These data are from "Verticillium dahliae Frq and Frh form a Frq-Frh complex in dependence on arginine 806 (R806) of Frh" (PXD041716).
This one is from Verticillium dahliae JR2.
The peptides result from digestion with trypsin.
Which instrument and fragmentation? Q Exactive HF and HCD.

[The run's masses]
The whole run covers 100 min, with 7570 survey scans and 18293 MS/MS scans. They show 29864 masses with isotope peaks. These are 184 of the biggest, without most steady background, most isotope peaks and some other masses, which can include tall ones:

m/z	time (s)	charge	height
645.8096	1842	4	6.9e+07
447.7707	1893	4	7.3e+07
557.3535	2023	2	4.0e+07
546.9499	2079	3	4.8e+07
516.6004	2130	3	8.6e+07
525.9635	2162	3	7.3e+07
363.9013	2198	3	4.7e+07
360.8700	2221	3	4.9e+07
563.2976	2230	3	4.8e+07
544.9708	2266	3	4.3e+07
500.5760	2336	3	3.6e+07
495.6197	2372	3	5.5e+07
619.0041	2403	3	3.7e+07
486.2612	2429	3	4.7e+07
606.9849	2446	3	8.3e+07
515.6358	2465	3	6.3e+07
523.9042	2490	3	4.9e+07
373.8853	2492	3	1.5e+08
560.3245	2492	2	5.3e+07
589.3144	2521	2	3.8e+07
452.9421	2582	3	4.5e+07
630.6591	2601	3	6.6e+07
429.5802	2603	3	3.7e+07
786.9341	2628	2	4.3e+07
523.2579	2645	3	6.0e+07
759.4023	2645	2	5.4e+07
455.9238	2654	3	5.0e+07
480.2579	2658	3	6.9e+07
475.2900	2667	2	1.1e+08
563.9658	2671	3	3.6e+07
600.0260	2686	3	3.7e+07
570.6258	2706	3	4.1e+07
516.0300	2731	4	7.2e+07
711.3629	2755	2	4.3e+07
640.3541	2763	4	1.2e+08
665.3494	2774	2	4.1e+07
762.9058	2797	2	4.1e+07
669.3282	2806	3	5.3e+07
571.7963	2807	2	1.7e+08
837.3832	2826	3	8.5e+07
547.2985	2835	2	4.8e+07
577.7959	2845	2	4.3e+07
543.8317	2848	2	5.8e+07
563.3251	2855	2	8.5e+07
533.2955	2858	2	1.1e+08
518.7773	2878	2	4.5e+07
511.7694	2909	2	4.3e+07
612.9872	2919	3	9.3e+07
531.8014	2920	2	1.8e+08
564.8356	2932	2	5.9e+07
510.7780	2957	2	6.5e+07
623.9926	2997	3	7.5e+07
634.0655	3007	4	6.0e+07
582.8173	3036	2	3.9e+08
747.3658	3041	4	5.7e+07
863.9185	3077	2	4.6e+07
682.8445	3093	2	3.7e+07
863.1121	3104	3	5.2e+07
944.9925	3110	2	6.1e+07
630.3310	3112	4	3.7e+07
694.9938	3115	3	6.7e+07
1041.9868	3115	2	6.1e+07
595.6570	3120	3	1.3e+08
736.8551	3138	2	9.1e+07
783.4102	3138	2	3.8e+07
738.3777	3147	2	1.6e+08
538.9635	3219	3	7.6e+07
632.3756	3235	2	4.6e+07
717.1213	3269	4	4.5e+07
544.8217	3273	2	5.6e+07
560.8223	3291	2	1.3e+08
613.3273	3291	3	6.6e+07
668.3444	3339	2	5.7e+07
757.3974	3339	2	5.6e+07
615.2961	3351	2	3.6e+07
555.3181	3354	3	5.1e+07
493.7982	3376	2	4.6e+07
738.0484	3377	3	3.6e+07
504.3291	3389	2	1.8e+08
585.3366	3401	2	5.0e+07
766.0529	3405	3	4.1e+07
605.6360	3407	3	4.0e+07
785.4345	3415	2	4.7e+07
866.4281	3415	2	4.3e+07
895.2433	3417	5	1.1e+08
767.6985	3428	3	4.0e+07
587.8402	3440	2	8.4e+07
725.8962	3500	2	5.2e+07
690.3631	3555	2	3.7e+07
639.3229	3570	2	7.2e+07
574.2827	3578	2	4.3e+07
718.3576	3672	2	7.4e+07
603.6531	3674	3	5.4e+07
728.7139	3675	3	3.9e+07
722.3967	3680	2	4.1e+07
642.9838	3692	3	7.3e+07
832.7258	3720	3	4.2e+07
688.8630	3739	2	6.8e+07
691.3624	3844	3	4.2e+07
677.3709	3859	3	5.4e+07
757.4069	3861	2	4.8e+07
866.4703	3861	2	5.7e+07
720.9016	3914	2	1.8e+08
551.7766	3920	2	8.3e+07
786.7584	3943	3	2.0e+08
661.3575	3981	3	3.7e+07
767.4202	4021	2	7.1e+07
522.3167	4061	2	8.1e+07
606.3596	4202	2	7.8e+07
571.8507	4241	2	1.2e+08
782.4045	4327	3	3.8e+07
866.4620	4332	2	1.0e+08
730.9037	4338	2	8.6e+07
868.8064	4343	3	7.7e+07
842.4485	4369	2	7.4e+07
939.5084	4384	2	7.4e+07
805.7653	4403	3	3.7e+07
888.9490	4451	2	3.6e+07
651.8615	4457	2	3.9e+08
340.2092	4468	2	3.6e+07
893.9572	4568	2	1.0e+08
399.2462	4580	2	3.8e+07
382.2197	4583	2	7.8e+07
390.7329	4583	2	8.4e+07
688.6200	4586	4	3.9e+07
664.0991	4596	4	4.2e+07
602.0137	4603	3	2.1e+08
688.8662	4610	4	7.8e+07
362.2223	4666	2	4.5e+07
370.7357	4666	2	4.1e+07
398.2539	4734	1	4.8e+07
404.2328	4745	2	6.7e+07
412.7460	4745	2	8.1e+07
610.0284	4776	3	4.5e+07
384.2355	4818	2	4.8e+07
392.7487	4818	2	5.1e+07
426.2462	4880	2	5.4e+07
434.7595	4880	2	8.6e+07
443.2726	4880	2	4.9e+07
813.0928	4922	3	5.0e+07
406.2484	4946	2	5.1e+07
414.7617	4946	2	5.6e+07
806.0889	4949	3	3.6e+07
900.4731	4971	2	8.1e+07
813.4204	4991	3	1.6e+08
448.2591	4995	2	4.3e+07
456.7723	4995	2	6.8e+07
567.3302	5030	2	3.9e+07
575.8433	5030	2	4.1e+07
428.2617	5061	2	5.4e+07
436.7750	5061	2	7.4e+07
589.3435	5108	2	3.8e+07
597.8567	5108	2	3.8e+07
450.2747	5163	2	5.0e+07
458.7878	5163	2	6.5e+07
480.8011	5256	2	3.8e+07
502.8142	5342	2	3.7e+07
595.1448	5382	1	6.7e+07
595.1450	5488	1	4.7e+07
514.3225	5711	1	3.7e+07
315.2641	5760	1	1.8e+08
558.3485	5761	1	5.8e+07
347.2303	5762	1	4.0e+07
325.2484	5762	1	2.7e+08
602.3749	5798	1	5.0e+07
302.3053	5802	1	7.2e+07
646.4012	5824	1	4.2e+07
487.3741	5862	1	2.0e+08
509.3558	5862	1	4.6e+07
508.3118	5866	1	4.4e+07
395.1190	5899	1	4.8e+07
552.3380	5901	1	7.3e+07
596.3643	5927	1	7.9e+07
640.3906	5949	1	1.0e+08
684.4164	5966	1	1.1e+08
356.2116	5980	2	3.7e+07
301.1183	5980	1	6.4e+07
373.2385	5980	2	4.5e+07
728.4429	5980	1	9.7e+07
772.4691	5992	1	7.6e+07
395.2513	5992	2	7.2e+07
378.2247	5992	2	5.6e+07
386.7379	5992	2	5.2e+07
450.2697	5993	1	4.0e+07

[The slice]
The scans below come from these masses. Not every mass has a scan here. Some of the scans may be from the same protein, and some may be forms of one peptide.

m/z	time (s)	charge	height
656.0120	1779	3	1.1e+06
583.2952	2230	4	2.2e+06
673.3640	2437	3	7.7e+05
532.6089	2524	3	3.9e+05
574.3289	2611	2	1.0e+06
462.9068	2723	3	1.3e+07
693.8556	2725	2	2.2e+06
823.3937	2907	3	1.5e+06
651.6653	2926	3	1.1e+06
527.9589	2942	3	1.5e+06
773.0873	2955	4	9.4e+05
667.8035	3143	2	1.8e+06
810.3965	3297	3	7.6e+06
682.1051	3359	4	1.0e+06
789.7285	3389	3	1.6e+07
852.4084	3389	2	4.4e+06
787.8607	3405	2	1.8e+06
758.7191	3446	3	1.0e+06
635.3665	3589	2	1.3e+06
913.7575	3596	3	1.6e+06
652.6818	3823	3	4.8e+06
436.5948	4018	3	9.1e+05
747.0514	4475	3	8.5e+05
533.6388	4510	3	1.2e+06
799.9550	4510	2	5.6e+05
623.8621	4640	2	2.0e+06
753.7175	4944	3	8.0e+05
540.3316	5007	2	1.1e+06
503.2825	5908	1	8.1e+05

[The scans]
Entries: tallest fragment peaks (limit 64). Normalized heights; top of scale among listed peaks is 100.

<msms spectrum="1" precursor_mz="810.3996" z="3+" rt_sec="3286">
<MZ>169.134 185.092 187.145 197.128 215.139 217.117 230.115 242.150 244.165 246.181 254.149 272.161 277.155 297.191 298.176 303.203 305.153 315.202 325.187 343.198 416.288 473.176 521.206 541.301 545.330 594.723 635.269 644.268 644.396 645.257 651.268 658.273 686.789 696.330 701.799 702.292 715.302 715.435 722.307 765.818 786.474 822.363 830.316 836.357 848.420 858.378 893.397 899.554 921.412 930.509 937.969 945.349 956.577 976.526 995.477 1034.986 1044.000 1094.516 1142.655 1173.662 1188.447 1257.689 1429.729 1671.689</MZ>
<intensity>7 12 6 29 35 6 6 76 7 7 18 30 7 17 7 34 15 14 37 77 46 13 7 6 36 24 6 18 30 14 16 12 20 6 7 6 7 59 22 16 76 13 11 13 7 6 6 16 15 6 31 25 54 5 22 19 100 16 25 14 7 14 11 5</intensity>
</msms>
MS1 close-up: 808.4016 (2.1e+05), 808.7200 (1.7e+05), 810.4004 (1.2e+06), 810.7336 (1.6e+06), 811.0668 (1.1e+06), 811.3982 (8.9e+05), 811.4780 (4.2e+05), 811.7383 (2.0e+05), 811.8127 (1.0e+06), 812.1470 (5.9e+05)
Peak labels: internal-LT-CO at 187.145; internal-LT-H2O at 197.128; internal-LT at 215.139; b3 at 242.150; y2 at 246.181; internal-GLT-H2O at 254.149; internal-GLT at 272.161; y3 at 303.203; a4 at 315.202; b4-H2O at 325.187; b4 at 343.198; y4 at 416.288; internal-PDGHN at 521.206; y5 at 545.330; b13-H2O++ at 635.269; b13++ at 644.268; y6 at 644.396; internal-PDGHNH at 658.273; y7 at 715.435; b15++ at 765.818; y8 at 786.474; b16++ at 822.363; b18++ at 893.397; y9 at 899.554; y18++ at 937.969; y10 at 956.577; y19++ at 995.477; y20-H2O++ at 1034.986; y20++ at 1044.000; y21++ at 1094.516; y11 at 1142.655; y12 at 1257.689; y14 at 1429.729
Candidate peptides:
- AGLTPDGHNHGDDWGLAAVELGVK, secure
Source protein: 6,7-dimethyl-8-ribityllumazine synthase (BJF96_g2297, A0A2J8DMF5)

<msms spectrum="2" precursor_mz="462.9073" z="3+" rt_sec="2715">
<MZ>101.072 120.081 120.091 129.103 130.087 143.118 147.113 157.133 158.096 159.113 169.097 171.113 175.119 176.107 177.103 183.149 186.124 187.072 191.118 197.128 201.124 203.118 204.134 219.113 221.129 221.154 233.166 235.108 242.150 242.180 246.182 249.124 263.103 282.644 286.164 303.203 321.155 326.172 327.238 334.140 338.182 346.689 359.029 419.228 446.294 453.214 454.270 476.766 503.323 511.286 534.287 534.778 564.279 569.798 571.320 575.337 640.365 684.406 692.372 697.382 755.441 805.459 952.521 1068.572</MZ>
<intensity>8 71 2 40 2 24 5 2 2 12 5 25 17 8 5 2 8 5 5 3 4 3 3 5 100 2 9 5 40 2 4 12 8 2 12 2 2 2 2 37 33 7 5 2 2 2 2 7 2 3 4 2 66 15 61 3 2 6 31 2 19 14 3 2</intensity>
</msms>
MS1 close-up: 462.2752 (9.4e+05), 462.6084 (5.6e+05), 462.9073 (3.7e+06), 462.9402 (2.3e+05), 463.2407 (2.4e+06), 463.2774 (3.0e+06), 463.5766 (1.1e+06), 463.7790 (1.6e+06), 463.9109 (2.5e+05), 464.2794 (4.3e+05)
Peak labels: F immonium at 120.081; y1 at 175.119; internal-AD at 187.072; internal-FA-CO at 191.118; internal-FA at 219.113; a2 at 221.129; internal-DF-CO at 235.108; b2 at 249.124; internal-DF at 263.103; y4++ at 282.644; y2-NH3 at 321.155; internal-FAD at 334.140; y2 at 338.182; y5++ at 346.689; y7++ at 476.766; y8++ at 534.287; y4 at 564.279; y9++ at 569.798; y5 at 692.372; y6 at 805.459; y7 at 952.521
Candidate peptides:
- TFADFIKPEYR, secure
Source protein: Cytochrome c oxidase subunit 4, mitochondrial (BJF96_g7394, A0A2J8BXA2)
Another precursor seems to contribute: GIALPALDR (2+, m/z 463.28): b2 at 171.113; b3 at 242.150; y5 at 571.320; y6 at 684.406; y7 at 755.441

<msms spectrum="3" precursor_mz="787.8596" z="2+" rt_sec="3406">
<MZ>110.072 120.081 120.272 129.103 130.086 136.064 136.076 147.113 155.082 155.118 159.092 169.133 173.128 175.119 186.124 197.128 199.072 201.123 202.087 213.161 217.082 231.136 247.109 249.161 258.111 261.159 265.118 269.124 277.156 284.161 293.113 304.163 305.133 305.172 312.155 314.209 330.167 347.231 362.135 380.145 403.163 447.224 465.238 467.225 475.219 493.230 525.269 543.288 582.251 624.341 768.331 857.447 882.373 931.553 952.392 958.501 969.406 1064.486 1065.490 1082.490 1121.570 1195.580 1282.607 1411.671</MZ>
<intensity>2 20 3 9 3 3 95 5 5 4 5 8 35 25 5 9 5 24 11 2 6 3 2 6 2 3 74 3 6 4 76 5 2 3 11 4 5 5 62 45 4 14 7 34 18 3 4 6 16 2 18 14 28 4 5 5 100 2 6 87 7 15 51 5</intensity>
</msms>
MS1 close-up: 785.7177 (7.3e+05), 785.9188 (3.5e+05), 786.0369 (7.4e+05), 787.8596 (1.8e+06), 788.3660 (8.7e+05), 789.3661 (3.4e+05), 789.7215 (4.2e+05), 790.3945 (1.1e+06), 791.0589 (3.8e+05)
Peak labels: Y immonium at 136.076; W immonium at 159.092; internal-SI-CO at 173.128; y1 at 175.119; internal-ES-H2O at 199.072; internal-SI at 201.123; internal-ES at 217.082; a2 at 265.118; b2 at 293.113; y2 at 304.163; internal-ESI-H2O at 312.155; internal-SIL at 314.209; internal-ESI at 330.167; b3-H2O at 362.135; b3 at 380.145; a4 at 465.238; y3 at 467.225; b4-H2O at 475.219; b4 at 493.230; y4 at 582.251; y5 at 768.331; y6 at 882.373; y7 at 969.406; y8-H2O at 1064.486; y8 at 1082.490; y9 at 1195.580; y10 at 1282.607
Candidate peptides:
- YESILSNWDYER, secure
Source protein: beta-glucosidase (BJF96_g9948, A0AA44WCX8)

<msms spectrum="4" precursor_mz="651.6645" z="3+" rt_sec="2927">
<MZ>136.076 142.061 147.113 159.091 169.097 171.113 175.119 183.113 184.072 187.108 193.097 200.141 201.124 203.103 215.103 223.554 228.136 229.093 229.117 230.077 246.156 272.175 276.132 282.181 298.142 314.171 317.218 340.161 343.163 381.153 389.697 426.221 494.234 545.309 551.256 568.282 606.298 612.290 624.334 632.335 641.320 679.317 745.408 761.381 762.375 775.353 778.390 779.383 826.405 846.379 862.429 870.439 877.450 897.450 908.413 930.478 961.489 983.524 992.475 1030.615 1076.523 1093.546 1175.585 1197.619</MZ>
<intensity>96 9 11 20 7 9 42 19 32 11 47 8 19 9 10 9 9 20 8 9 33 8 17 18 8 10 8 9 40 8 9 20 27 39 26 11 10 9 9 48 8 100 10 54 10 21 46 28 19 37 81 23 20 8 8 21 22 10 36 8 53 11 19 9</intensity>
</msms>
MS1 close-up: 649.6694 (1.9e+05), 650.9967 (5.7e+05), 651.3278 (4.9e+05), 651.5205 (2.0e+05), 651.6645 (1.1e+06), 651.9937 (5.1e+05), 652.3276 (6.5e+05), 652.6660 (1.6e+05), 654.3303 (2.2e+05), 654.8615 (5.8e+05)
Peak labels: internal-LG at 171.113; y1 at 175.119; internal-VT-H2O at 183.113; internal-VD-CO at 187.108; internal-QV-CO at 200.141; internal-VT at 201.124; internal-VD at 215.103; internal-QV at 228.136; internal-DL at 229.117; y2 at 246.156; b6++ at 276.132; internal-VVD at 314.171; b7++ at 340.161; internal-GDLG at 343.163; b4 at 381.153; b8++ at 389.697; b5 at 494.234; y5 at 545.309; b6 at 551.256; y6 at 632.335; b7 at 679.317; y7 at 761.381; b8 at 778.390; y8 at 862.429; b9 at 877.450; y9 at 961.489; b10 at 992.475; y10 at 1076.523; y11 at 1175.585
Candidate peptides:
- HAGDLGQVVDVTESGLEAR, secure
Source protein: Transcription elongation factor SPT5 (BJF96_g1225, A0A2J8CEF4)
Another precursor seems to contribute: RGQYTPVGAYLAGDEIIK (3+, m/z 651.02): y1 at 147.113; b5 at 606.298; y7 at 745.408; b9 at 930.478; b10 at 1093.546

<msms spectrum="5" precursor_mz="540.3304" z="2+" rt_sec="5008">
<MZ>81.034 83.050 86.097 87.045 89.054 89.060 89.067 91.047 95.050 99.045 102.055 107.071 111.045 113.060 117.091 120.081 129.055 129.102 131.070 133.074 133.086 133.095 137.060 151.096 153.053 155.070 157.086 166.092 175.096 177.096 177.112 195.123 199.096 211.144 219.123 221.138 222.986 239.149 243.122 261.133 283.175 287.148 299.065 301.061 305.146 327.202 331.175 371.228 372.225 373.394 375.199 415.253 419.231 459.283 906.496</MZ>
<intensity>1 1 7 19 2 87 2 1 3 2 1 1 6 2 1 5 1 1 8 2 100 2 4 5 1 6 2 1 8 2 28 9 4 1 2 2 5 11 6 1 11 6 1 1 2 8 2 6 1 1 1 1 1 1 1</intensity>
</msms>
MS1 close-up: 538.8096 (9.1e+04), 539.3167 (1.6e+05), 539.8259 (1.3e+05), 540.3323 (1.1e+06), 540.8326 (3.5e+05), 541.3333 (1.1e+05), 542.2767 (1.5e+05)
Peak labels: none made
Candidate peptides: no peptide assigned

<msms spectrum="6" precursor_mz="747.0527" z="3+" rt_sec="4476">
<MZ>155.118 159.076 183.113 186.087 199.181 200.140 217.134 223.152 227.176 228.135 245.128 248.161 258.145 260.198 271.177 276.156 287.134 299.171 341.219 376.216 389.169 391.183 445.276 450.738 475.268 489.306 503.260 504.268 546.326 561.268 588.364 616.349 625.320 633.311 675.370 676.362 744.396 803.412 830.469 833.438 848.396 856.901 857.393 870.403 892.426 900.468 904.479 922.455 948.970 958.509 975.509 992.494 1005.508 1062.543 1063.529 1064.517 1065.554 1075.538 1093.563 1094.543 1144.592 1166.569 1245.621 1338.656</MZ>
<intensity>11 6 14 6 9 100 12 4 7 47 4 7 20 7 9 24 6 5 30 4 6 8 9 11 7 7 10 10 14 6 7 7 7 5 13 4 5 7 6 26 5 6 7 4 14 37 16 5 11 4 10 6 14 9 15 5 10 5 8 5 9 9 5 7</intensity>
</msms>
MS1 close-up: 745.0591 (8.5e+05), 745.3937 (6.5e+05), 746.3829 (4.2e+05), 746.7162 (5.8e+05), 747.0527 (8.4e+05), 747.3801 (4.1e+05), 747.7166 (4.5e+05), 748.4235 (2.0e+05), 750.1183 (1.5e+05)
Peak labels: b3 at 186.087; internal-GGI at 228.135; y2 at 260.198; a4 at 271.177; internal-TGQ at 287.134; b4 at 299.171; internal-SAET at 389.169; y4 at 445.276; a6 at 475.268; b6 at 503.260; b6 M+1 at 504.268; y5 at 546.326; b7 at 616.349; y6 at 675.370; b9 at 744.396; y8 at 833.438; y9 at 904.479; y10 at 975.509; y11 at 1062.543; b12 at 1063.529; y23-NH3++ at 1075.538; b14-H2O at 1245.621
Candidate peptides:
- AGGIGFIGAGFDLSAASAETGQLK isolated at M+1, secure
Source protein: Uncharacterized protein (BJF96_g6575, A0A2J8DCU7)

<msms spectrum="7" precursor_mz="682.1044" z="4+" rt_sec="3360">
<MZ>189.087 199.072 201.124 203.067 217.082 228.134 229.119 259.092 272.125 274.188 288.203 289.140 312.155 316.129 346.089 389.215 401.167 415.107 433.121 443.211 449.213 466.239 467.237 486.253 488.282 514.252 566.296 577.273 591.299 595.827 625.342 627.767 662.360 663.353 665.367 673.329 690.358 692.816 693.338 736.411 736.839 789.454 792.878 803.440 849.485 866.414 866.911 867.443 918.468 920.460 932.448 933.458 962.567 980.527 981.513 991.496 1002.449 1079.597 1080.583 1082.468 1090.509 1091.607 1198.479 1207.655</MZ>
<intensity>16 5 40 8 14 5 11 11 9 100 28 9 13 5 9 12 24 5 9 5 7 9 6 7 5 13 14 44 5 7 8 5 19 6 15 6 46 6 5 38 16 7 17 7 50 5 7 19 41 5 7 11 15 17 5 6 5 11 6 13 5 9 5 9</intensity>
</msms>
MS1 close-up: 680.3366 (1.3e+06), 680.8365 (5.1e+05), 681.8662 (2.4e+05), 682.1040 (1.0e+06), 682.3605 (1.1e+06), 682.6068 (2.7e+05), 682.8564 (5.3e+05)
Peak labels: a2 at 189.087; b2-H2O at 199.072; b2 at 217.082; y2 at 274.188; b3-H2O at 312.155; y3 at 389.215; y4 at 488.282; y5 at 625.342; y7 at 867.443; b8 at 920.460; y8 at 980.527; b9 at 991.496; y9 at 1079.597; y10 at 1207.655
Candidate peptides:
- DTIGPLHWAAQDNVQVINQHVDVR, probable
Source protein: beta-glucosidase (BJF96_g9948, A0AA44WCX8)

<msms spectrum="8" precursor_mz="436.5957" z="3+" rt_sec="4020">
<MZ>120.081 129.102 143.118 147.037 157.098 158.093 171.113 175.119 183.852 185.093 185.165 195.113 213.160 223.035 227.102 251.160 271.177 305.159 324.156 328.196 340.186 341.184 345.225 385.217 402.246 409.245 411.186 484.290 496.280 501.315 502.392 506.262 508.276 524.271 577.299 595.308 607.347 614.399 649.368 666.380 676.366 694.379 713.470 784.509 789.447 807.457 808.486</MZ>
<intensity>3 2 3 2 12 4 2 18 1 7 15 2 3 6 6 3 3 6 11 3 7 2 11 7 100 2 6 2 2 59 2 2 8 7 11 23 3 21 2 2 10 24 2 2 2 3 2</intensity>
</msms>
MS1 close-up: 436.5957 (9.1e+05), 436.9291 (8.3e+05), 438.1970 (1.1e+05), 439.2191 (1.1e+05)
Peak labels: internal-AV-CO at 143.118; a2 at 157.098; y1-NH3 at 158.093; internal-AV at 171.113; y1 at 175.119; b2 at 185.093; internal-VL-CO at 185.165; internal-PP at 195.113; internal-VL at 213.160; internal-PE at 227.102; y5++ at 251.160; y2-NH3 at 271.177; internal-PPE at 324.156; y3-NH3 at 328.196; internal-PEL at 340.186; y3 at 345.225; y4-NH3 at 385.217; y4 at 402.246; b4 at 411.186; y5-NH3 at 484.290; a5 at 496.280; y5 at 501.315; b5-H2O at 506.262; internal-PPELA at 508.276; b5 at 524.271; b6-H2O at 577.299; b6 at 595.308; internal-PPELAV at 607.347; y6 at 614.399; a7 at 666.380; b7-H2O at 676.366; b7 at 694.379; y7 at 713.470; y8 at 784.509; b8-H2O at 789.447; b8 at 807.457
Candidate peptides:
- SPPELAVLVGGLR, secure
Source protein: Catalase-peroxidase (katG, A0AA44WD45)

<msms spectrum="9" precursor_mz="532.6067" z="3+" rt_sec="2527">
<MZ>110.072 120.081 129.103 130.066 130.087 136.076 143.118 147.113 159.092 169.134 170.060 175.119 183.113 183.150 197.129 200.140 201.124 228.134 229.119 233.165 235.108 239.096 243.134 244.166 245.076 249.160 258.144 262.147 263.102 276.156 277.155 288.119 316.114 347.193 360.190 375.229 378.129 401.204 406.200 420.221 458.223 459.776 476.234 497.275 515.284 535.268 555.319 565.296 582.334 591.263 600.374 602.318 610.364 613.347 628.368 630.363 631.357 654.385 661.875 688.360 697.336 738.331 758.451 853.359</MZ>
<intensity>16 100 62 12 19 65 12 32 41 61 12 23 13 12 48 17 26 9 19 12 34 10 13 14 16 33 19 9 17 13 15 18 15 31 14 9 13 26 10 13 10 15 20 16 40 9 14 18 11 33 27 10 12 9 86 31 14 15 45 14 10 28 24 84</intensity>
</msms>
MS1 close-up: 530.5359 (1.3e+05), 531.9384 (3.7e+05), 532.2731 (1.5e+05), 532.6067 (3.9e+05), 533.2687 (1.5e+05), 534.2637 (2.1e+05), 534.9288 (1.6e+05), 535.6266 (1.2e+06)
Peak labels: F immonium at 120.081; y1-H2O at 129.103; y1-NH3 at 130.087; y1 at 147.113; b5++ at 258.144; y2 at 276.156; internal-TAD at 288.119; internal-DEA at 316.114; y3 at 347.193; internal-DFD at 378.129; internal-TADL at 401.204; y4-H2O at 458.223; y4 at 476.234; b5-H2O at 497.275; b5 at 515.284; y5 at 591.263; a6 at 600.374; b6 at 628.368; y6 at 738.331; y7 at 853.359
Candidate peptides:
- KVTADLIDFDEAEK isolated at M+2, secure
Source protein: Arf-GAP domain-containing protein (BJF96_g3403, A0A2J8D7M0)

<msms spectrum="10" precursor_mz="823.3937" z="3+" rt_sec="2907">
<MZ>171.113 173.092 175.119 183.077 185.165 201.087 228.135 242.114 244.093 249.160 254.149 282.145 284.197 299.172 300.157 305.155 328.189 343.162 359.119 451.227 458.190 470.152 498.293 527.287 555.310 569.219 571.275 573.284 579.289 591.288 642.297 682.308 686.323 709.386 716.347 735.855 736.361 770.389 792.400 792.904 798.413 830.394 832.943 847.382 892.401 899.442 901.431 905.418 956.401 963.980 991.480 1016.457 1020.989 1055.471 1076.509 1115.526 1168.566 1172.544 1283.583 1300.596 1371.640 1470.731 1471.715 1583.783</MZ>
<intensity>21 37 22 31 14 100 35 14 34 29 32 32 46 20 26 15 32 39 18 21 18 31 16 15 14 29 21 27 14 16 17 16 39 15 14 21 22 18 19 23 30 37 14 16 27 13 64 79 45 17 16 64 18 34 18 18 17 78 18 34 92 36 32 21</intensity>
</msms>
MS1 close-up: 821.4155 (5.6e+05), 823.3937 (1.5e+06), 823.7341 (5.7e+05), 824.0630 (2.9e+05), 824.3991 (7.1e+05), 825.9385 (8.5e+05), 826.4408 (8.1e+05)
Peak labels: internal-AV at 171.113; a2 at 173.092; y1 at 175.119; b2-H2O at 183.077; b2 at 201.087; internal-VQ at 228.135; internal-QD at 244.093; b3-H2O at 282.145; internal-LVA at 284.197; internal-AVQ at 299.172; b3 at 300.157; internal-DVL at 328.189; internal-VQD at 343.162; internal-DGAD at 359.119; y3 at 451.227; y4 at 579.289; y12-NH3++ at 642.297; y13++ at 686.323; y5 at 716.347; y14++ at 735.855; y14++ M+1 at 736.361; y15++ at 792.400; y15++ M+1 at 792.904; y7 at 830.394; y16-H2O++ at 832.943; y17++ at 899.442; y8 at 901.431; y9 at 1016.457; y20++ at 1020.989; y21-NH3++ at 1076.509; y10 at 1115.526; b12 at 1168.566; y11 at 1172.544; y12-NH3 at 1283.583; y12 at 1300.596; y13 at 1371.640; y14 at 1470.731; y15 at 1583.783
Candidate peptides:
- EAVQDGADVLVAQGVDAGGHQFER, secure
Source protein: Uncharacterized protein (BJF96_g6575, A0A2J8DCU7)

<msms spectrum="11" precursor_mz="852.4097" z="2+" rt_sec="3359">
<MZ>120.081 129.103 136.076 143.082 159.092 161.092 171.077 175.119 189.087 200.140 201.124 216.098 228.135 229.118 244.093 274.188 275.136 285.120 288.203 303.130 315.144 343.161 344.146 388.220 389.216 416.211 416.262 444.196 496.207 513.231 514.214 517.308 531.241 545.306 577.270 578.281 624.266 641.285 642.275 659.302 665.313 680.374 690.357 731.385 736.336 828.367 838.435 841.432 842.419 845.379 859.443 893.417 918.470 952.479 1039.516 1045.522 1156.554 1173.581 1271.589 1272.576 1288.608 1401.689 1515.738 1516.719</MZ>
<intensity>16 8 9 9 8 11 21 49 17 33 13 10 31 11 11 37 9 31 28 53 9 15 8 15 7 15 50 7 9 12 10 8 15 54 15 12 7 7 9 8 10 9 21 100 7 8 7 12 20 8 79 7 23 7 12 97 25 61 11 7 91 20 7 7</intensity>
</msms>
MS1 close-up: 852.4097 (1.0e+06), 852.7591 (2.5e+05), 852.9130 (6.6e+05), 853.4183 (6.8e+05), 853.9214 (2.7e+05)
Peak labels: W immonium at 159.092; a2 at 161.092; b2-H2O at 171.077; y1 at 175.119; b2 at 189.087; internal-NL-CO at 200.140; internal-LD-CO at 201.124; internal-TN at 216.098; internal-NL at 228.135; internal-LD at 229.118; internal-DQ at 244.093; a3 at 275.136; b3-H2O at 285.120; y2 at 288.203; b3 at 303.130; internal-QW at 315.144; internal-NLD at 343.161; a4 at 388.220; b4 at 416.211; y3 at 416.262; b5-H2O at 513.231; b5-NH3 at 514.214; b5 at 531.241; y4 at 545.306; b6-H2O at 641.285; b6-NH3 at 642.275; b6 at 659.302; y5 at 731.385; y6-H2O at 841.432; y6-NH3 at 842.419; b7 at 845.379; y6 at 859.443; y7 at 1045.522; y8-NH3 at 1156.554; y8 at 1173.581; y9-NH3 at 1271.589; y9 at 1288.608; y10 at 1401.689; y11 at 1515.738
Candidate peptides:
- STNLDQWQWEQLR, secure
Source protein: Arf-GAP domain-containing protein (BJF96_g3403, A0A2J8D7M0)

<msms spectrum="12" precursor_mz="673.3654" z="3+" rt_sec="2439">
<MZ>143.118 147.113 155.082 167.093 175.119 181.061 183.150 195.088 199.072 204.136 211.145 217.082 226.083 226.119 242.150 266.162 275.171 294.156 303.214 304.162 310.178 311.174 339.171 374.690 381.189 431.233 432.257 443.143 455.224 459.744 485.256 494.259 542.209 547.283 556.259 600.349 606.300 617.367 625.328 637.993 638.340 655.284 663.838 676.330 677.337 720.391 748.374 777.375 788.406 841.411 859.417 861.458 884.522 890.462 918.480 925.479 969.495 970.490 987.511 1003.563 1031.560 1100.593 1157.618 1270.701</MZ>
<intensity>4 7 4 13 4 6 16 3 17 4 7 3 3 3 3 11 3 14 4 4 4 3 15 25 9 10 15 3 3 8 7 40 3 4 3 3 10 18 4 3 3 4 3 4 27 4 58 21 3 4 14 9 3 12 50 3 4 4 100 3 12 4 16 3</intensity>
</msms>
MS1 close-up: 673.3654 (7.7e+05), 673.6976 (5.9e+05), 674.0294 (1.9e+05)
Peak labels: y1 at 147.113; a1 at 167.093; internal-IP-CO at 183.150; b1 at 195.088; internal-IP at 211.145; internal-PAG at 226.119; internal-AIG at 242.150; a2 at 266.162; b2 at 294.156; y2 at 303.214; b7++ at 339.171; b8++ at 374.690; b3 at 381.189; b9++ at 431.233; y3 at 432.257; b10++ at 459.744; y8-H2O++ at 485.256; y8++ at 494.259; y4 at 547.283; internal-PLTED at 556.259; b6 at 606.300; y5 at 676.330; b7 at 677.337; b8 at 748.374; y6 at 777.375; b9 at 861.458; y7 at 890.462; b10 at 918.480; y8-H2O at 969.495; y8-NH3 at 970.490; y8 at 987.511; a11 at 1003.563; b11 at 1031.560; y9 at 1100.593; y10 at 1157.618; y11 at 1270.701
Candidate peptides:
- [+57.0215]-HVSPAGAAIGIPLTEDERK, uncertain
- H[+57.0215]VSPAGAAIGIPLTEDERK, outside chance
Source protein: MGS-like domain-containing protein (BJF96_g4752, A0A2J8CVR0)

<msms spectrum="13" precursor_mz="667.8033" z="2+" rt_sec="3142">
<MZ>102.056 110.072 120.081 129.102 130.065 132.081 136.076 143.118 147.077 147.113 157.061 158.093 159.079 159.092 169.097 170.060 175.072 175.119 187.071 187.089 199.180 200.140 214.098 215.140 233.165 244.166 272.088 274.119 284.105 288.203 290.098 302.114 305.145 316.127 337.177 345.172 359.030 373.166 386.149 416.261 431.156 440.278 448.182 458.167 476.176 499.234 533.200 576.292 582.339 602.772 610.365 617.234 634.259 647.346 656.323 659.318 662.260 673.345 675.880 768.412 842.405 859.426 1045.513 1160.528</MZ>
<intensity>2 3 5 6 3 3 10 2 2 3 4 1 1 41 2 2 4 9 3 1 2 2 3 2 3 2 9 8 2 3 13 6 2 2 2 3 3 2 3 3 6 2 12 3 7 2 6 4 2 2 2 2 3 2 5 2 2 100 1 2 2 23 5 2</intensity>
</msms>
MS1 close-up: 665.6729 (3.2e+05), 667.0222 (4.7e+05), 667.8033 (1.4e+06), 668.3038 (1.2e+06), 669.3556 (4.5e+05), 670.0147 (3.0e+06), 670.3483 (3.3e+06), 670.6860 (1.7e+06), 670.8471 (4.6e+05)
Peak labels: a2 at 147.077; b2-H2O at 157.061; y1-NH3 at 158.093; W immonium at 159.092; b2 at 175.072; y1 at 175.119; b3-H2O at 272.088; internal-DW-CO at 274.119; y2 at 288.203; b3 at 290.098; internal-DW at 302.114; y5++ at 337.177; internal-WW-CO at 345.172; internal-WW at 373.166; internal-PC[+57.0215]Q at 386.149; y3 at 416.261; a4 at 448.182; b4-H2O at 458.167; b4 at 476.176; internal-PC[+57.0215]QL at 499.234; y4 at 576.292; a5 at 634.259; y5-NH3 at 656.323; b5 at 662.260; y5 at 673.345; y6-NH3 at 842.405; y6 at 859.426; y7 at 1045.513; y8 at 1160.528
Candidate peptides:
- SSDWWPC[+57.0215]QLR, secure
Source protein: Catalase-peroxidase (katG, A0AA44WD45)

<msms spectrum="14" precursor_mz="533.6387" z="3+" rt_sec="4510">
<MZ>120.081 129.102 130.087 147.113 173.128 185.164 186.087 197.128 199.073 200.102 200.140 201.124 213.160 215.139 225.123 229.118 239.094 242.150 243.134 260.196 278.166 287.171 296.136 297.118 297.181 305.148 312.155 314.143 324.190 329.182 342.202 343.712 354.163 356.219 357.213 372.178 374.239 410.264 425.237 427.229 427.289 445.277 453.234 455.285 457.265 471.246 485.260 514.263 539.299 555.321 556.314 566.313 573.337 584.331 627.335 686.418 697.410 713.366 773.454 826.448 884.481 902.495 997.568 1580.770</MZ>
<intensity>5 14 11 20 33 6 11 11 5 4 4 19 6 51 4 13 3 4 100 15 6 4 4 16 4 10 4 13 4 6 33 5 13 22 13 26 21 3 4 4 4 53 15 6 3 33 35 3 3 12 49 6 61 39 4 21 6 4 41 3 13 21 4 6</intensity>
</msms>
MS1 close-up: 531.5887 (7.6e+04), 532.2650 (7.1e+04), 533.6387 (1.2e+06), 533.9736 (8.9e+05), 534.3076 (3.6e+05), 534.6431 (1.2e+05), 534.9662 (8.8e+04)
Peak labels: y1-H2O at 129.102; y1-NH3 at 130.087; y1 at 147.113; internal-SL-CO at 173.128; internal-VL-CO at 185.164; internal-AN at 186.087; internal-QA at 200.102; internal-SL at 201.124; internal-VL at 213.160; a2 at 215.139; b2-H2O at 225.123; internal-EV at 229.118; internal-LQ at 242.150; b2 at 243.134; y2 at 260.196; y5++ at 287.171; internal-QAN at 314.143; internal-LEV-H2O at 324.190; internal-SLQ at 329.182; internal-LEV at 342.202; y6++ at 343.712; internal-ELE-H2O at 354.163; b3 at 356.219; y3-NH3 at 357.213; internal-ELE at 372.178; y3 at 374.239; internal-LQAN at 427.229; y4 at 445.277; internal-LEVL at 455.285; a4 at 457.265; internal-ELEV at 471.246; b4 at 485.260; y5-NH3 at 556.314; b5-H2O at 566.313; y5 at 573.337; b5 at 584.331; y6 at 686.418; b6 at 697.410; y7 at 773.454; b7 at 826.448; y8-H2O at 884.481; y8 at 902.495; y9-H2O at 997.568
Candidate peptides:
- IELEVLESLQANLK, secure
Source protein: ATP synthase subunit delta, mitochondrial (BJF96_g3344, A0A2J8C9C5)

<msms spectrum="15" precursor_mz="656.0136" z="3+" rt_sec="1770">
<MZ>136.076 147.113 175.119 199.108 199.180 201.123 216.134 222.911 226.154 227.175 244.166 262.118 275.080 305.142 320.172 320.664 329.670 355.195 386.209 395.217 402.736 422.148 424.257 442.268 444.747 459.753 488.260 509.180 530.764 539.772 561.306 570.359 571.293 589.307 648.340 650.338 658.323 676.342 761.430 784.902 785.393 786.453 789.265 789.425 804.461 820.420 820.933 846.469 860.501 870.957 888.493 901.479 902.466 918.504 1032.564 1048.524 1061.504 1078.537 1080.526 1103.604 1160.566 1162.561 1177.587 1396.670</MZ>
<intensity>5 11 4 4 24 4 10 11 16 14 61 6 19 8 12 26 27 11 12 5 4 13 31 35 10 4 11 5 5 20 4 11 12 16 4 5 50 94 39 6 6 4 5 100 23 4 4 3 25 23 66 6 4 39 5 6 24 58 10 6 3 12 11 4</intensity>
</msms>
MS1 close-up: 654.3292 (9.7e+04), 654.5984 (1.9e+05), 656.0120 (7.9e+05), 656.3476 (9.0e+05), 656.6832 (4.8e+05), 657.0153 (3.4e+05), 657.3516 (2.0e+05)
Peak labels: Y immonium at 136.076; y1 at 147.113; internal-PT at 199.108; internal-SL at 201.123; internal-SK at 216.134; y2-H2O at 226.154; y2 at 244.166; internal-NF at 262.118; internal-C[+57.0215]N at 275.080; b2 at 320.172; b6-H2O++ at 329.670; b7-H2O++ at 386.209; b7++ at 395.217; y7++ at 402.736; internal-C[+57.0215]NF at 422.148; y4-H2O at 424.257; y4 at 442.268; b8++ at 444.747; y8++ at 459.753; b4 at 488.260; internal-C[+57.0215]NFS at 509.180; y9-H2O++ at 530.764; y9++ at 539.772; y5 at 570.359; b5-H2O at 571.293; b5 at 589.307; parent-NH3+++ at 650.338; b6-H2O at 658.323; b6 at 676.342; a7 at 761.430; y7-H2O at 786.453; b7 at 789.425; y7 at 804.461; a8 at 860.501; b8 at 888.493; y8-NH3 at 901.479; y8 at 918.504; b9 at 1048.524; y9-NH3 at 1061.504; y9 at 1078.537; y10-NH3 at 1160.566; b10 at 1162.561; y10 at 1177.587; b12 at 1396.670
Candidate peptides:
- RYPATSLVC[+57.0215]NFSKPTPK, secure
Source protein: Peptidase M3A/M3B catalytic domain-containing protein (VDGE_07942, A0A444S5W7)

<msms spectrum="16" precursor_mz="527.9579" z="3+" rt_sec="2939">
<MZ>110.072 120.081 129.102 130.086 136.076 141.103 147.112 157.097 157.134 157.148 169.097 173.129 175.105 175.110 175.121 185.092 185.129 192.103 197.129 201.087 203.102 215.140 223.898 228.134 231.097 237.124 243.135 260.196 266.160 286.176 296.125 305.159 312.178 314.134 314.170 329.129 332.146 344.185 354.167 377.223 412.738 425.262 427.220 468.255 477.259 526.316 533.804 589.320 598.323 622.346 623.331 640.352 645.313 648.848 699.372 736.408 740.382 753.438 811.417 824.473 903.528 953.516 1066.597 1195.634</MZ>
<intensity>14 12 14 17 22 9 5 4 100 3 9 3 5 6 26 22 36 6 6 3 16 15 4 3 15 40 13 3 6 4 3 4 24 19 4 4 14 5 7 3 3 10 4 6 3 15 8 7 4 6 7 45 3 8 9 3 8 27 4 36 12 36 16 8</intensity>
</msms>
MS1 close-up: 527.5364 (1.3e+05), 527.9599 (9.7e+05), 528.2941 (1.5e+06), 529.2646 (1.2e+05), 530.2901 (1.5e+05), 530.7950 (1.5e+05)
Peak labels: H immonium at 110.072; a2 at 157.134; y1 at 175.121; internal-TT-H2O at 185.092; b2 at 185.129; internal-LT-H2O at 197.129; internal-EA at 201.087; internal-TT at 203.102; internal-LT at 215.140; internal-LN at 228.134; internal-TE at 231.097; internal-EL at 243.135; b3 at 286.176; y2 at 312.178; internal-TTE-H2O at 314.134; internal-LEA at 314.170; internal-TTE at 332.146; y6++ at 377.223; y7++ at 412.738; y3 at 425.262; y8-H2O++ at 468.255; y8++ at 477.259; y4 at 526.316; y9++ at 533.804; y10-H2O++ at 589.320; y10++ at 598.323; y5-H2O at 622.346; y5-NH3 at 623.331; y5 at 640.352; y11++ at 648.848; y12++ at 699.372; y6-NH3 at 736.408; b7-H2O at 740.382; y6 at 753.438; b8-H2O at 811.417; y7 at 824.473; y8 at 953.516; y9 at 1066.597; y10 at 1195.634
Candidate peptides:
- ALTTELEALNTLHR, secure
Source protein: Translocation protein sec72 (BJF96_g6500, A0A2J8D611)

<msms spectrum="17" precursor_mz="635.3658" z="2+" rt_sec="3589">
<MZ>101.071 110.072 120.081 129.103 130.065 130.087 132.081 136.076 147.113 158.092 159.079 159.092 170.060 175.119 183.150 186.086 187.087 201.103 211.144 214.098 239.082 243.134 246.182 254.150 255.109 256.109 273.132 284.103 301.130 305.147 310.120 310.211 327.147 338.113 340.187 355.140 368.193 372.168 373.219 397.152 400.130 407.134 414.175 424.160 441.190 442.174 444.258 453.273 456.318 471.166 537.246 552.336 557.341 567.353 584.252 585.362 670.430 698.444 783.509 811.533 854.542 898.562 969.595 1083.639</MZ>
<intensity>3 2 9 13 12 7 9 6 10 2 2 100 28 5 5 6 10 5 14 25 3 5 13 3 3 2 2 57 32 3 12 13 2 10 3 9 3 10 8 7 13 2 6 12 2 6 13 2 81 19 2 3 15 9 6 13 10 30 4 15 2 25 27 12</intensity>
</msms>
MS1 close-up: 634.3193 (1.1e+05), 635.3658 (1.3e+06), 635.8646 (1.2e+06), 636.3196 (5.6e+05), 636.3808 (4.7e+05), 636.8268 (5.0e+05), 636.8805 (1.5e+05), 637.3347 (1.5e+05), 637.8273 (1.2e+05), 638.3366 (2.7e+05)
Peak labels: y1-H2O at 129.103; y1-NH3 at 130.087; y1 at 147.113; internal-NA-CO at 158.092; W immonium at 159.092; internal-PL-CO at 183.150; internal-NA at 186.086; internal-PL at 211.144; internal-IE at 243.134; y2 at 246.182; a2 at 273.132; b2-NH3 at 284.103; b2 at 301.130; internal-PLV at 310.211; internal-IEP at 340.187; b3-NH3 at 355.140; b3 at 372.168; b4-H2O at 441.190; b4-NH3 at 442.174; internal-IIEP at 453.273; y4 at 456.318; y5-H2O at 567.353; y5 at 585.362; y6 at 698.444; y7 at 811.533; y8 at 898.562; y9 at 969.595; y10 at 1083.639
Candidate peptides:
- WNASIIEPLVK, secure
Source protein: 6,7-dimethyl-8-ribityllumazine synthase (BJF96_g2297, A0A2J8DMF5)

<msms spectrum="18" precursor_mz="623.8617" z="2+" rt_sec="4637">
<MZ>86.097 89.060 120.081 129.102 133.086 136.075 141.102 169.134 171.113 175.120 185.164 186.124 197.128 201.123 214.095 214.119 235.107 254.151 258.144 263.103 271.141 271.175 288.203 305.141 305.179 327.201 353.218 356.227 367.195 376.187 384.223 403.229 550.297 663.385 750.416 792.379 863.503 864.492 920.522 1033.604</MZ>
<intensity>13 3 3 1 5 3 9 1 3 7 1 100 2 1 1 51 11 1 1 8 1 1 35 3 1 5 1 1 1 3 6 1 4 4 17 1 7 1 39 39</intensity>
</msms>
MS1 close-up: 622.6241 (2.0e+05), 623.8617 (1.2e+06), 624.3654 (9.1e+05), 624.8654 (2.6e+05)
Peak labels: none made
Candidate peptides: no confident match

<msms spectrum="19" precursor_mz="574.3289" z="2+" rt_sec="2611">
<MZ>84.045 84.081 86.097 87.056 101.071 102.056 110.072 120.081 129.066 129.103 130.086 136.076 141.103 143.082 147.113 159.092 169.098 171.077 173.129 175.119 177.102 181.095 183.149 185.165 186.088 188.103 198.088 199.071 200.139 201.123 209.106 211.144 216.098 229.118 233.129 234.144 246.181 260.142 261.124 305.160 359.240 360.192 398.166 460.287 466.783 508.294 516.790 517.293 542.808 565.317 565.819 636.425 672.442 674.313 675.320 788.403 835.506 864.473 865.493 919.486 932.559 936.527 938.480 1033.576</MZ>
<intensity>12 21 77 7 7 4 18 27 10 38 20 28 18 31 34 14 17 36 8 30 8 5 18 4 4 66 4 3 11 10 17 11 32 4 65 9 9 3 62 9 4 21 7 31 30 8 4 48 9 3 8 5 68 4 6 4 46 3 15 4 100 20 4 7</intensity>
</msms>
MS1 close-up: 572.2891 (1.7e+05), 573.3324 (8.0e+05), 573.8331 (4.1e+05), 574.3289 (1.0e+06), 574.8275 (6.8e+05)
Peak labels: L/I immonium at 86.097; a1 at 87.056; Y immonium at 136.076; y1 at 175.119; a2 at 188.103; b2-H2O at 198.088; b2-NH3 at 199.071; b2 at 216.098; internal-PY-CO at 233.129; internal-PY at 261.124; y3 at 359.240; internal-PYV at 360.192; y4 at 460.287; y8++ at 466.783; parent-H2O++ at 565.317; parent-NH3++ at 565.819; y6 at 672.442; y7 at 835.506; y8 at 932.559
Candidate peptides:
- NTPYVLTAIR, secure
Source protein: Carbohydrate kinase PfkB domain-containing protein (BJF96_g2021, A0AA45APY1)

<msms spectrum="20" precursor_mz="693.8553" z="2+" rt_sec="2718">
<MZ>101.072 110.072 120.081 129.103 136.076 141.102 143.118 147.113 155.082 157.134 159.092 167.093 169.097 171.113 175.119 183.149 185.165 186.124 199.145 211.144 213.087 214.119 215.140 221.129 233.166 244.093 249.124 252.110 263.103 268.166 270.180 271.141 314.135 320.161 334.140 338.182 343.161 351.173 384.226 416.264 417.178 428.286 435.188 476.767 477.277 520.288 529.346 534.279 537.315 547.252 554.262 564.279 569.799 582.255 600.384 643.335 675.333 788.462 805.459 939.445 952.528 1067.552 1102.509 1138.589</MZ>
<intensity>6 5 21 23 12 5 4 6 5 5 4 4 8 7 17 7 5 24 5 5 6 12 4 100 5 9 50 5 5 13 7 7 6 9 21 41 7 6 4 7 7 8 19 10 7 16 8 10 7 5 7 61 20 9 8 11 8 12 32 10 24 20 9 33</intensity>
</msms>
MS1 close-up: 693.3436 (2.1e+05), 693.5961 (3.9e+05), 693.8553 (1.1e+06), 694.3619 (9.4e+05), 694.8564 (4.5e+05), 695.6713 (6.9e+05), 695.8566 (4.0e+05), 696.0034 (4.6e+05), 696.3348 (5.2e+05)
Same neutral mass as scan 2, at another charge and at about the same time. The peaks in common include scan 2's y1, y2, y4, y6, y7, y7++, y8++ and y9++.
Peak labels: F immonium at 120.081; Y immonium at 136.076; y1 at 175.119; a2 at 221.129; b2 at 249.124; internal-DF at 263.103; b3 at 320.161; internal-FAD at 334.140; y2 at 338.182; b4-H2O at 417.178; b4 at 435.188; y7++ at 476.767; y8++ at 534.279; y4-NH3 at 547.252; a5 at 554.262; y4 at 564.279; y9++ at 569.799; b5 at 582.255; y10++ at 643.335; y6 at 805.459; y7 at 952.528; y8 at 1067.552; y9 at 1138.589
Candidate peptides:
- TFADFIKPEYR, secure
Source protein: Cytochrome c oxidase subunit 4, mitochondrial (BJF96_g7394, A0A2J8BXA2)

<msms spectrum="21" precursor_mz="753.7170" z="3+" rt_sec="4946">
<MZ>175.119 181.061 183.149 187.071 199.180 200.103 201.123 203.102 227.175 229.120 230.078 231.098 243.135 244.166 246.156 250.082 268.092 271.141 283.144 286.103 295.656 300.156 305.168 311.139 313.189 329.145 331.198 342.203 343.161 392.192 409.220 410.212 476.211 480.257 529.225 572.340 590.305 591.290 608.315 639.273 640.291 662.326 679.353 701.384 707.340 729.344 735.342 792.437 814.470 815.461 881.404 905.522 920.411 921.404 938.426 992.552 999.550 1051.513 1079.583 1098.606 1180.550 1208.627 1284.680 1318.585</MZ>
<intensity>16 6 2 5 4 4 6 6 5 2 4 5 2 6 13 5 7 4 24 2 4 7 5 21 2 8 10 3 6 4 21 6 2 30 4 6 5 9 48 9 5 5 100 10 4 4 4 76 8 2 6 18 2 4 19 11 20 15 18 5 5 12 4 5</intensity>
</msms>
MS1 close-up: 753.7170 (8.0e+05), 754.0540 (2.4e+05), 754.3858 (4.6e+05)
Peak labels: y1 at 175.119; internal-EG at 187.071; internal-LL-CO at 199.180; internal-AQ at 200.103; internal-SL at 201.123; internal-LL at 227.175; internal-DI at 229.120; internal-ND at 230.078; internal-IE at 243.135; y2 at 246.156; internal-AQA at 271.141; a2 at 283.144; internal-IEG at 300.156; b2 at 311.139; internal-LAQ at 313.189; internal-VND at 329.145; internal-NDI at 343.161; y3 at 409.220; b3 at 410.212; internal-FVND at 476.211; y4 at 480.257; y5-NH3 at 591.290; y5 at 608.315; b5 at 639.273; y6-NH3 at 662.326; y6 at 679.353; b6-NH3 at 735.342; y7 at 792.437; b7 at 881.404; y8 at 905.522; b8-H2O at 920.411; b8-NH3 at 921.404; b8 at 938.426; y9 at 992.552; b9 at 1051.513; y10 at 1079.583; b10 at 1180.550; y11 at 1208.627
Candidate peptides:
- YFVNDIEGIESSLLAQAYAR, secure
Source protein: MGS-like domain-containing protein (BJF96_g4752, A0A2J8CVR0)

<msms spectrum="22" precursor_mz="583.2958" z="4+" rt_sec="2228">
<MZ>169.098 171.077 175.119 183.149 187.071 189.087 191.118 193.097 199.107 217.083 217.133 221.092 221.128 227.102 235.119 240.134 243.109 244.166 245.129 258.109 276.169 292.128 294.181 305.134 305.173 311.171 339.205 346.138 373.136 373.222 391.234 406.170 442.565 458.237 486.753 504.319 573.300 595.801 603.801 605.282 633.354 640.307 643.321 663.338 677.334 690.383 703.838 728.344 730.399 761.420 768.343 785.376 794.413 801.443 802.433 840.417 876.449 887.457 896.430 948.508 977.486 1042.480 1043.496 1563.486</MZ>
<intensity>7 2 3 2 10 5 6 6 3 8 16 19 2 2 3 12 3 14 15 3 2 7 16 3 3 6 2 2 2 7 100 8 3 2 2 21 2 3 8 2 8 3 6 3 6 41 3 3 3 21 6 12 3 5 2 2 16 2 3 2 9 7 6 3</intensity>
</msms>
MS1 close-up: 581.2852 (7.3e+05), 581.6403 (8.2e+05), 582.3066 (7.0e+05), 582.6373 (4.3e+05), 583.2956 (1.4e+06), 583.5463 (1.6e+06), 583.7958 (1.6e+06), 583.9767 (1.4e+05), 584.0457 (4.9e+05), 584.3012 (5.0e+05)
Peak labels: internal-PA at 169.098; internal-DA at 187.071; internal-TD-CO at 189.087; a2 at 193.097; internal-TD at 217.083; internal-PF-CO at 217.133; b2 at 221.092; internal-PH at 235.119; internal-PAA at 240.134; internal-GAN at 243.109; internal-PF at 245.129; internal-AGE at 258.109; y2-H2O at 276.169; b3 at 292.128; y2 at 294.181; internal-PAAA at 311.171; internal-DAGE at 373.136; y3-H2O at 373.222; y3 at 391.234; b4 at 406.170; internal-PAAAF at 458.237; y4 at 504.319; b12++ at 603.801; y5 at 633.354; b13++ at 677.334; y6 at 690.383; y7 at 761.420; b7 at 768.343; b15++ at 785.376; y8 at 876.449; b8 at 896.430; y9 at 977.486
Candidate peptides:
- YGANPHQKPAAAFTDAGEIPFK, secure
Source protein: MGS-like domain-containing protein (BJF96_g4752, A0A2J8CVR0)

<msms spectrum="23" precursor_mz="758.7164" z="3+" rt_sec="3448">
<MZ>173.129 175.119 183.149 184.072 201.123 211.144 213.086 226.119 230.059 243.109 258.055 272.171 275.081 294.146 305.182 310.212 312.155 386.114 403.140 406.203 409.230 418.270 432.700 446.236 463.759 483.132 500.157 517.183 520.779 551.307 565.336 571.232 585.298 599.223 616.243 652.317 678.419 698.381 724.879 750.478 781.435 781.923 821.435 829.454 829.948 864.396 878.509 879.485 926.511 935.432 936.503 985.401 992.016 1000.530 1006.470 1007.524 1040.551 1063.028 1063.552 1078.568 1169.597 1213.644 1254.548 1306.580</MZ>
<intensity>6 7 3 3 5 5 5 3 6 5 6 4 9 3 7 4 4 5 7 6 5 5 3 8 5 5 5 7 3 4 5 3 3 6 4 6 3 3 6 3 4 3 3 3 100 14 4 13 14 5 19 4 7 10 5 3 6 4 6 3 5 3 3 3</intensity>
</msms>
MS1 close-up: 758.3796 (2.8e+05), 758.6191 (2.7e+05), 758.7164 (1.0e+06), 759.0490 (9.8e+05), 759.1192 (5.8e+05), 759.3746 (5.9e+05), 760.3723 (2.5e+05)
Peak labels: internal-VT-CO at 173.129; y1 at 175.119; internal-PL-CO at 183.149; internal-VT at 201.123; internal-PL at 211.144; internal-NQ at 243.109; b2-NH3 at 258.055; b2 at 275.081; internal-VPL at 310.212; b3-NH3 at 386.114; b3 at 403.140; y4 at 446.236; b4-NH3 at 500.157; b4 at 517.183; y10++ at 551.307; b5-NH3 at 599.223; y13++ at 724.879; y15-NH3++ at 821.435; y15++ at 829.948; y16++ at 879.485; y17++ at 936.503; y18-NH3++ at 992.016; y18++ at 1000.530
Candidate peptides:
- C[+57.0215]NQNVPLFAEAVTLRDEAAR, probable
Source protein: Peptidase M3A/M3B catalytic domain-containing protein (VDGE_07942, A0A444S5W7)

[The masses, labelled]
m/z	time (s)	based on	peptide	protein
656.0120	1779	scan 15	RYPATSLVC[+57.0215]NFSKPTPK	Peptidase M3A/M3B catalytic domain-containing protein (A0A444S5W7)
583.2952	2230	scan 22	YGANPHQKPAAAFTDAGEIPFK	MGS-like domain-containing protein (A0A2J8CVR0)
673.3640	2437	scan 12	[+57.0215]-HVSPAGAAIGIPLTEDERK (site uncertain)	MGS-like domain-containing protein (A0A2J8CVR0)
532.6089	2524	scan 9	KVTADLIDFDEAEK isolated at M+2	Arf-GAP domain-containing protein (A0A2J8D7M0)
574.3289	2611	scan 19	NTPYVLTAIR	Carbohydrate kinase PfkB domain-containing protein (A0AA45APY1)
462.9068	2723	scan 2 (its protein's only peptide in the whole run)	TFADFIKPEYR	Cytochrome c oxidase subunit 4, mitochondrial (A0A2J8BXA2) (rests on one peptide)
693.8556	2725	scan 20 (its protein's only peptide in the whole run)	TFADFIKPEYR	Cytochrome c oxidase subunit 4, mitochondrial (A0A2J8BXA2) (rests on one peptide)
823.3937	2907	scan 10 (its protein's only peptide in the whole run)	EAVQDGADVLVAQGVDAGGHQFER	Uncharacterized protein (A0A2J8DCU7) (rests on one peptide)
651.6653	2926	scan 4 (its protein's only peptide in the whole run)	HAGDLGQVVDVTESGLEAR	Transcription elongation factor SPT5 (A0A2J8CEF4) (rests on one peptide)
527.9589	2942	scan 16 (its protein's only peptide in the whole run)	ALTTELEALNTLHR	Translocation protein sec72 (A0A2J8D611) (rests on one peptide)
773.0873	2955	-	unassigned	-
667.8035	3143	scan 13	SSDWWPC[+57.0215]QLR	katG
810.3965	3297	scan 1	AGLTPDGHNHGDDWGLAAVELGVK	6,7-dimethyl-8-ribityllumazine synthase (A0A2J8DMF5)
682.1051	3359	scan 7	DTIGPLHWAAQDNVQVINQHVDVR	beta-glucosidase (A0AA44WCX8)
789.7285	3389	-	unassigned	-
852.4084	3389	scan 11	STNLDQWQWEQLR	Arf-GAP domain-containing protein (A0A2J8D7M0)
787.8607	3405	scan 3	YESILSNWDYER	beta-glucosidase (A0AA44WCX8)
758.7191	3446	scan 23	C[+57.0215]NQNVPLFAEAVTLRDEAAR	Peptidase M3A/M3B catalytic domain-containing protein (A0A444S5W7)
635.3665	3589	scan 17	WNASIIEPLVK	6,7-dimethyl-8-ribityllumazine synthase (A0A2J8DMF5)
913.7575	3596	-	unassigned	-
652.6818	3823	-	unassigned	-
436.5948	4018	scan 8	SPPELAVLVGGLR	katG
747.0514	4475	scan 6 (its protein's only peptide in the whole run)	AGGIGFIGAGFDLSAASAETGQLK isolated at M+1	Uncharacterized protein (A0A2J8DCU7) (rests on one peptide)
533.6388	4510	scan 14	IELEVLESLQANLK	ATP synthase subunit delta, mitochondrial (A0A2J8C9C5)
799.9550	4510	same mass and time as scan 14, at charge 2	IELEVLESLQANLK	ATP synthase subunit delta, mitochondrial (A0A2J8C9C5)
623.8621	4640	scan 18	unassigned	-
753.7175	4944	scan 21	YFVNDIEGIESSLLAQAYAR	MGS-like domain-containing protein (A0A2J8CVR0)
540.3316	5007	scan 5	unassigned	-
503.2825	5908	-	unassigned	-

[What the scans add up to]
- Scans 1 and 17: 2 peptides of 6,7-dimethyl-8-ribityllumazine synthase (BJF96_g2297, A0A2J8DMF5). These scans cover residues 25-35 and 167-190 of its 200 residues.
- Scans 3 and 7: 2 peptides of beta-glucosidase (BJF96_g9948, A0AA44WCX8). These scans cover residues 374-397 and 488-499 of its 887 residues.
- Scans 6 and 10: 2 peptides of Uncharacterized protein (BJF96_g6575, A0A2J8DCU7). These scans cover residues 38-61 and 152-175 of its 354 residues.
- Scans 8 and 13: 2 peptides of Catalase-peroxidase (katG, A0AA44WD45). These scans cover residues 62-71 and 653-665 of its 772 residues.
- Scans 9 and 11: 2 peptides of Arf-GAP domain-containing protein (BJF96_g3403, A0A2J8D7M0). These scans cover residues 65-77 and 259-272 of its 483 residues.
- Scans 12, 21 and 22: 3 peptides of MGS-like domain-containing protein (BJF96_g4752, A0A2J8CVR0). These scans cover residues 206-227, 265-283 and 285-304 of its 594 residues.
- Scans 15 and 23: 2 peptides of Peptidase M3A/M3B catalytic domain-containing protein (VDGE_07942, A0A444S5W7). These scans cover residues 244-263 and 452-468 of its 699 residues.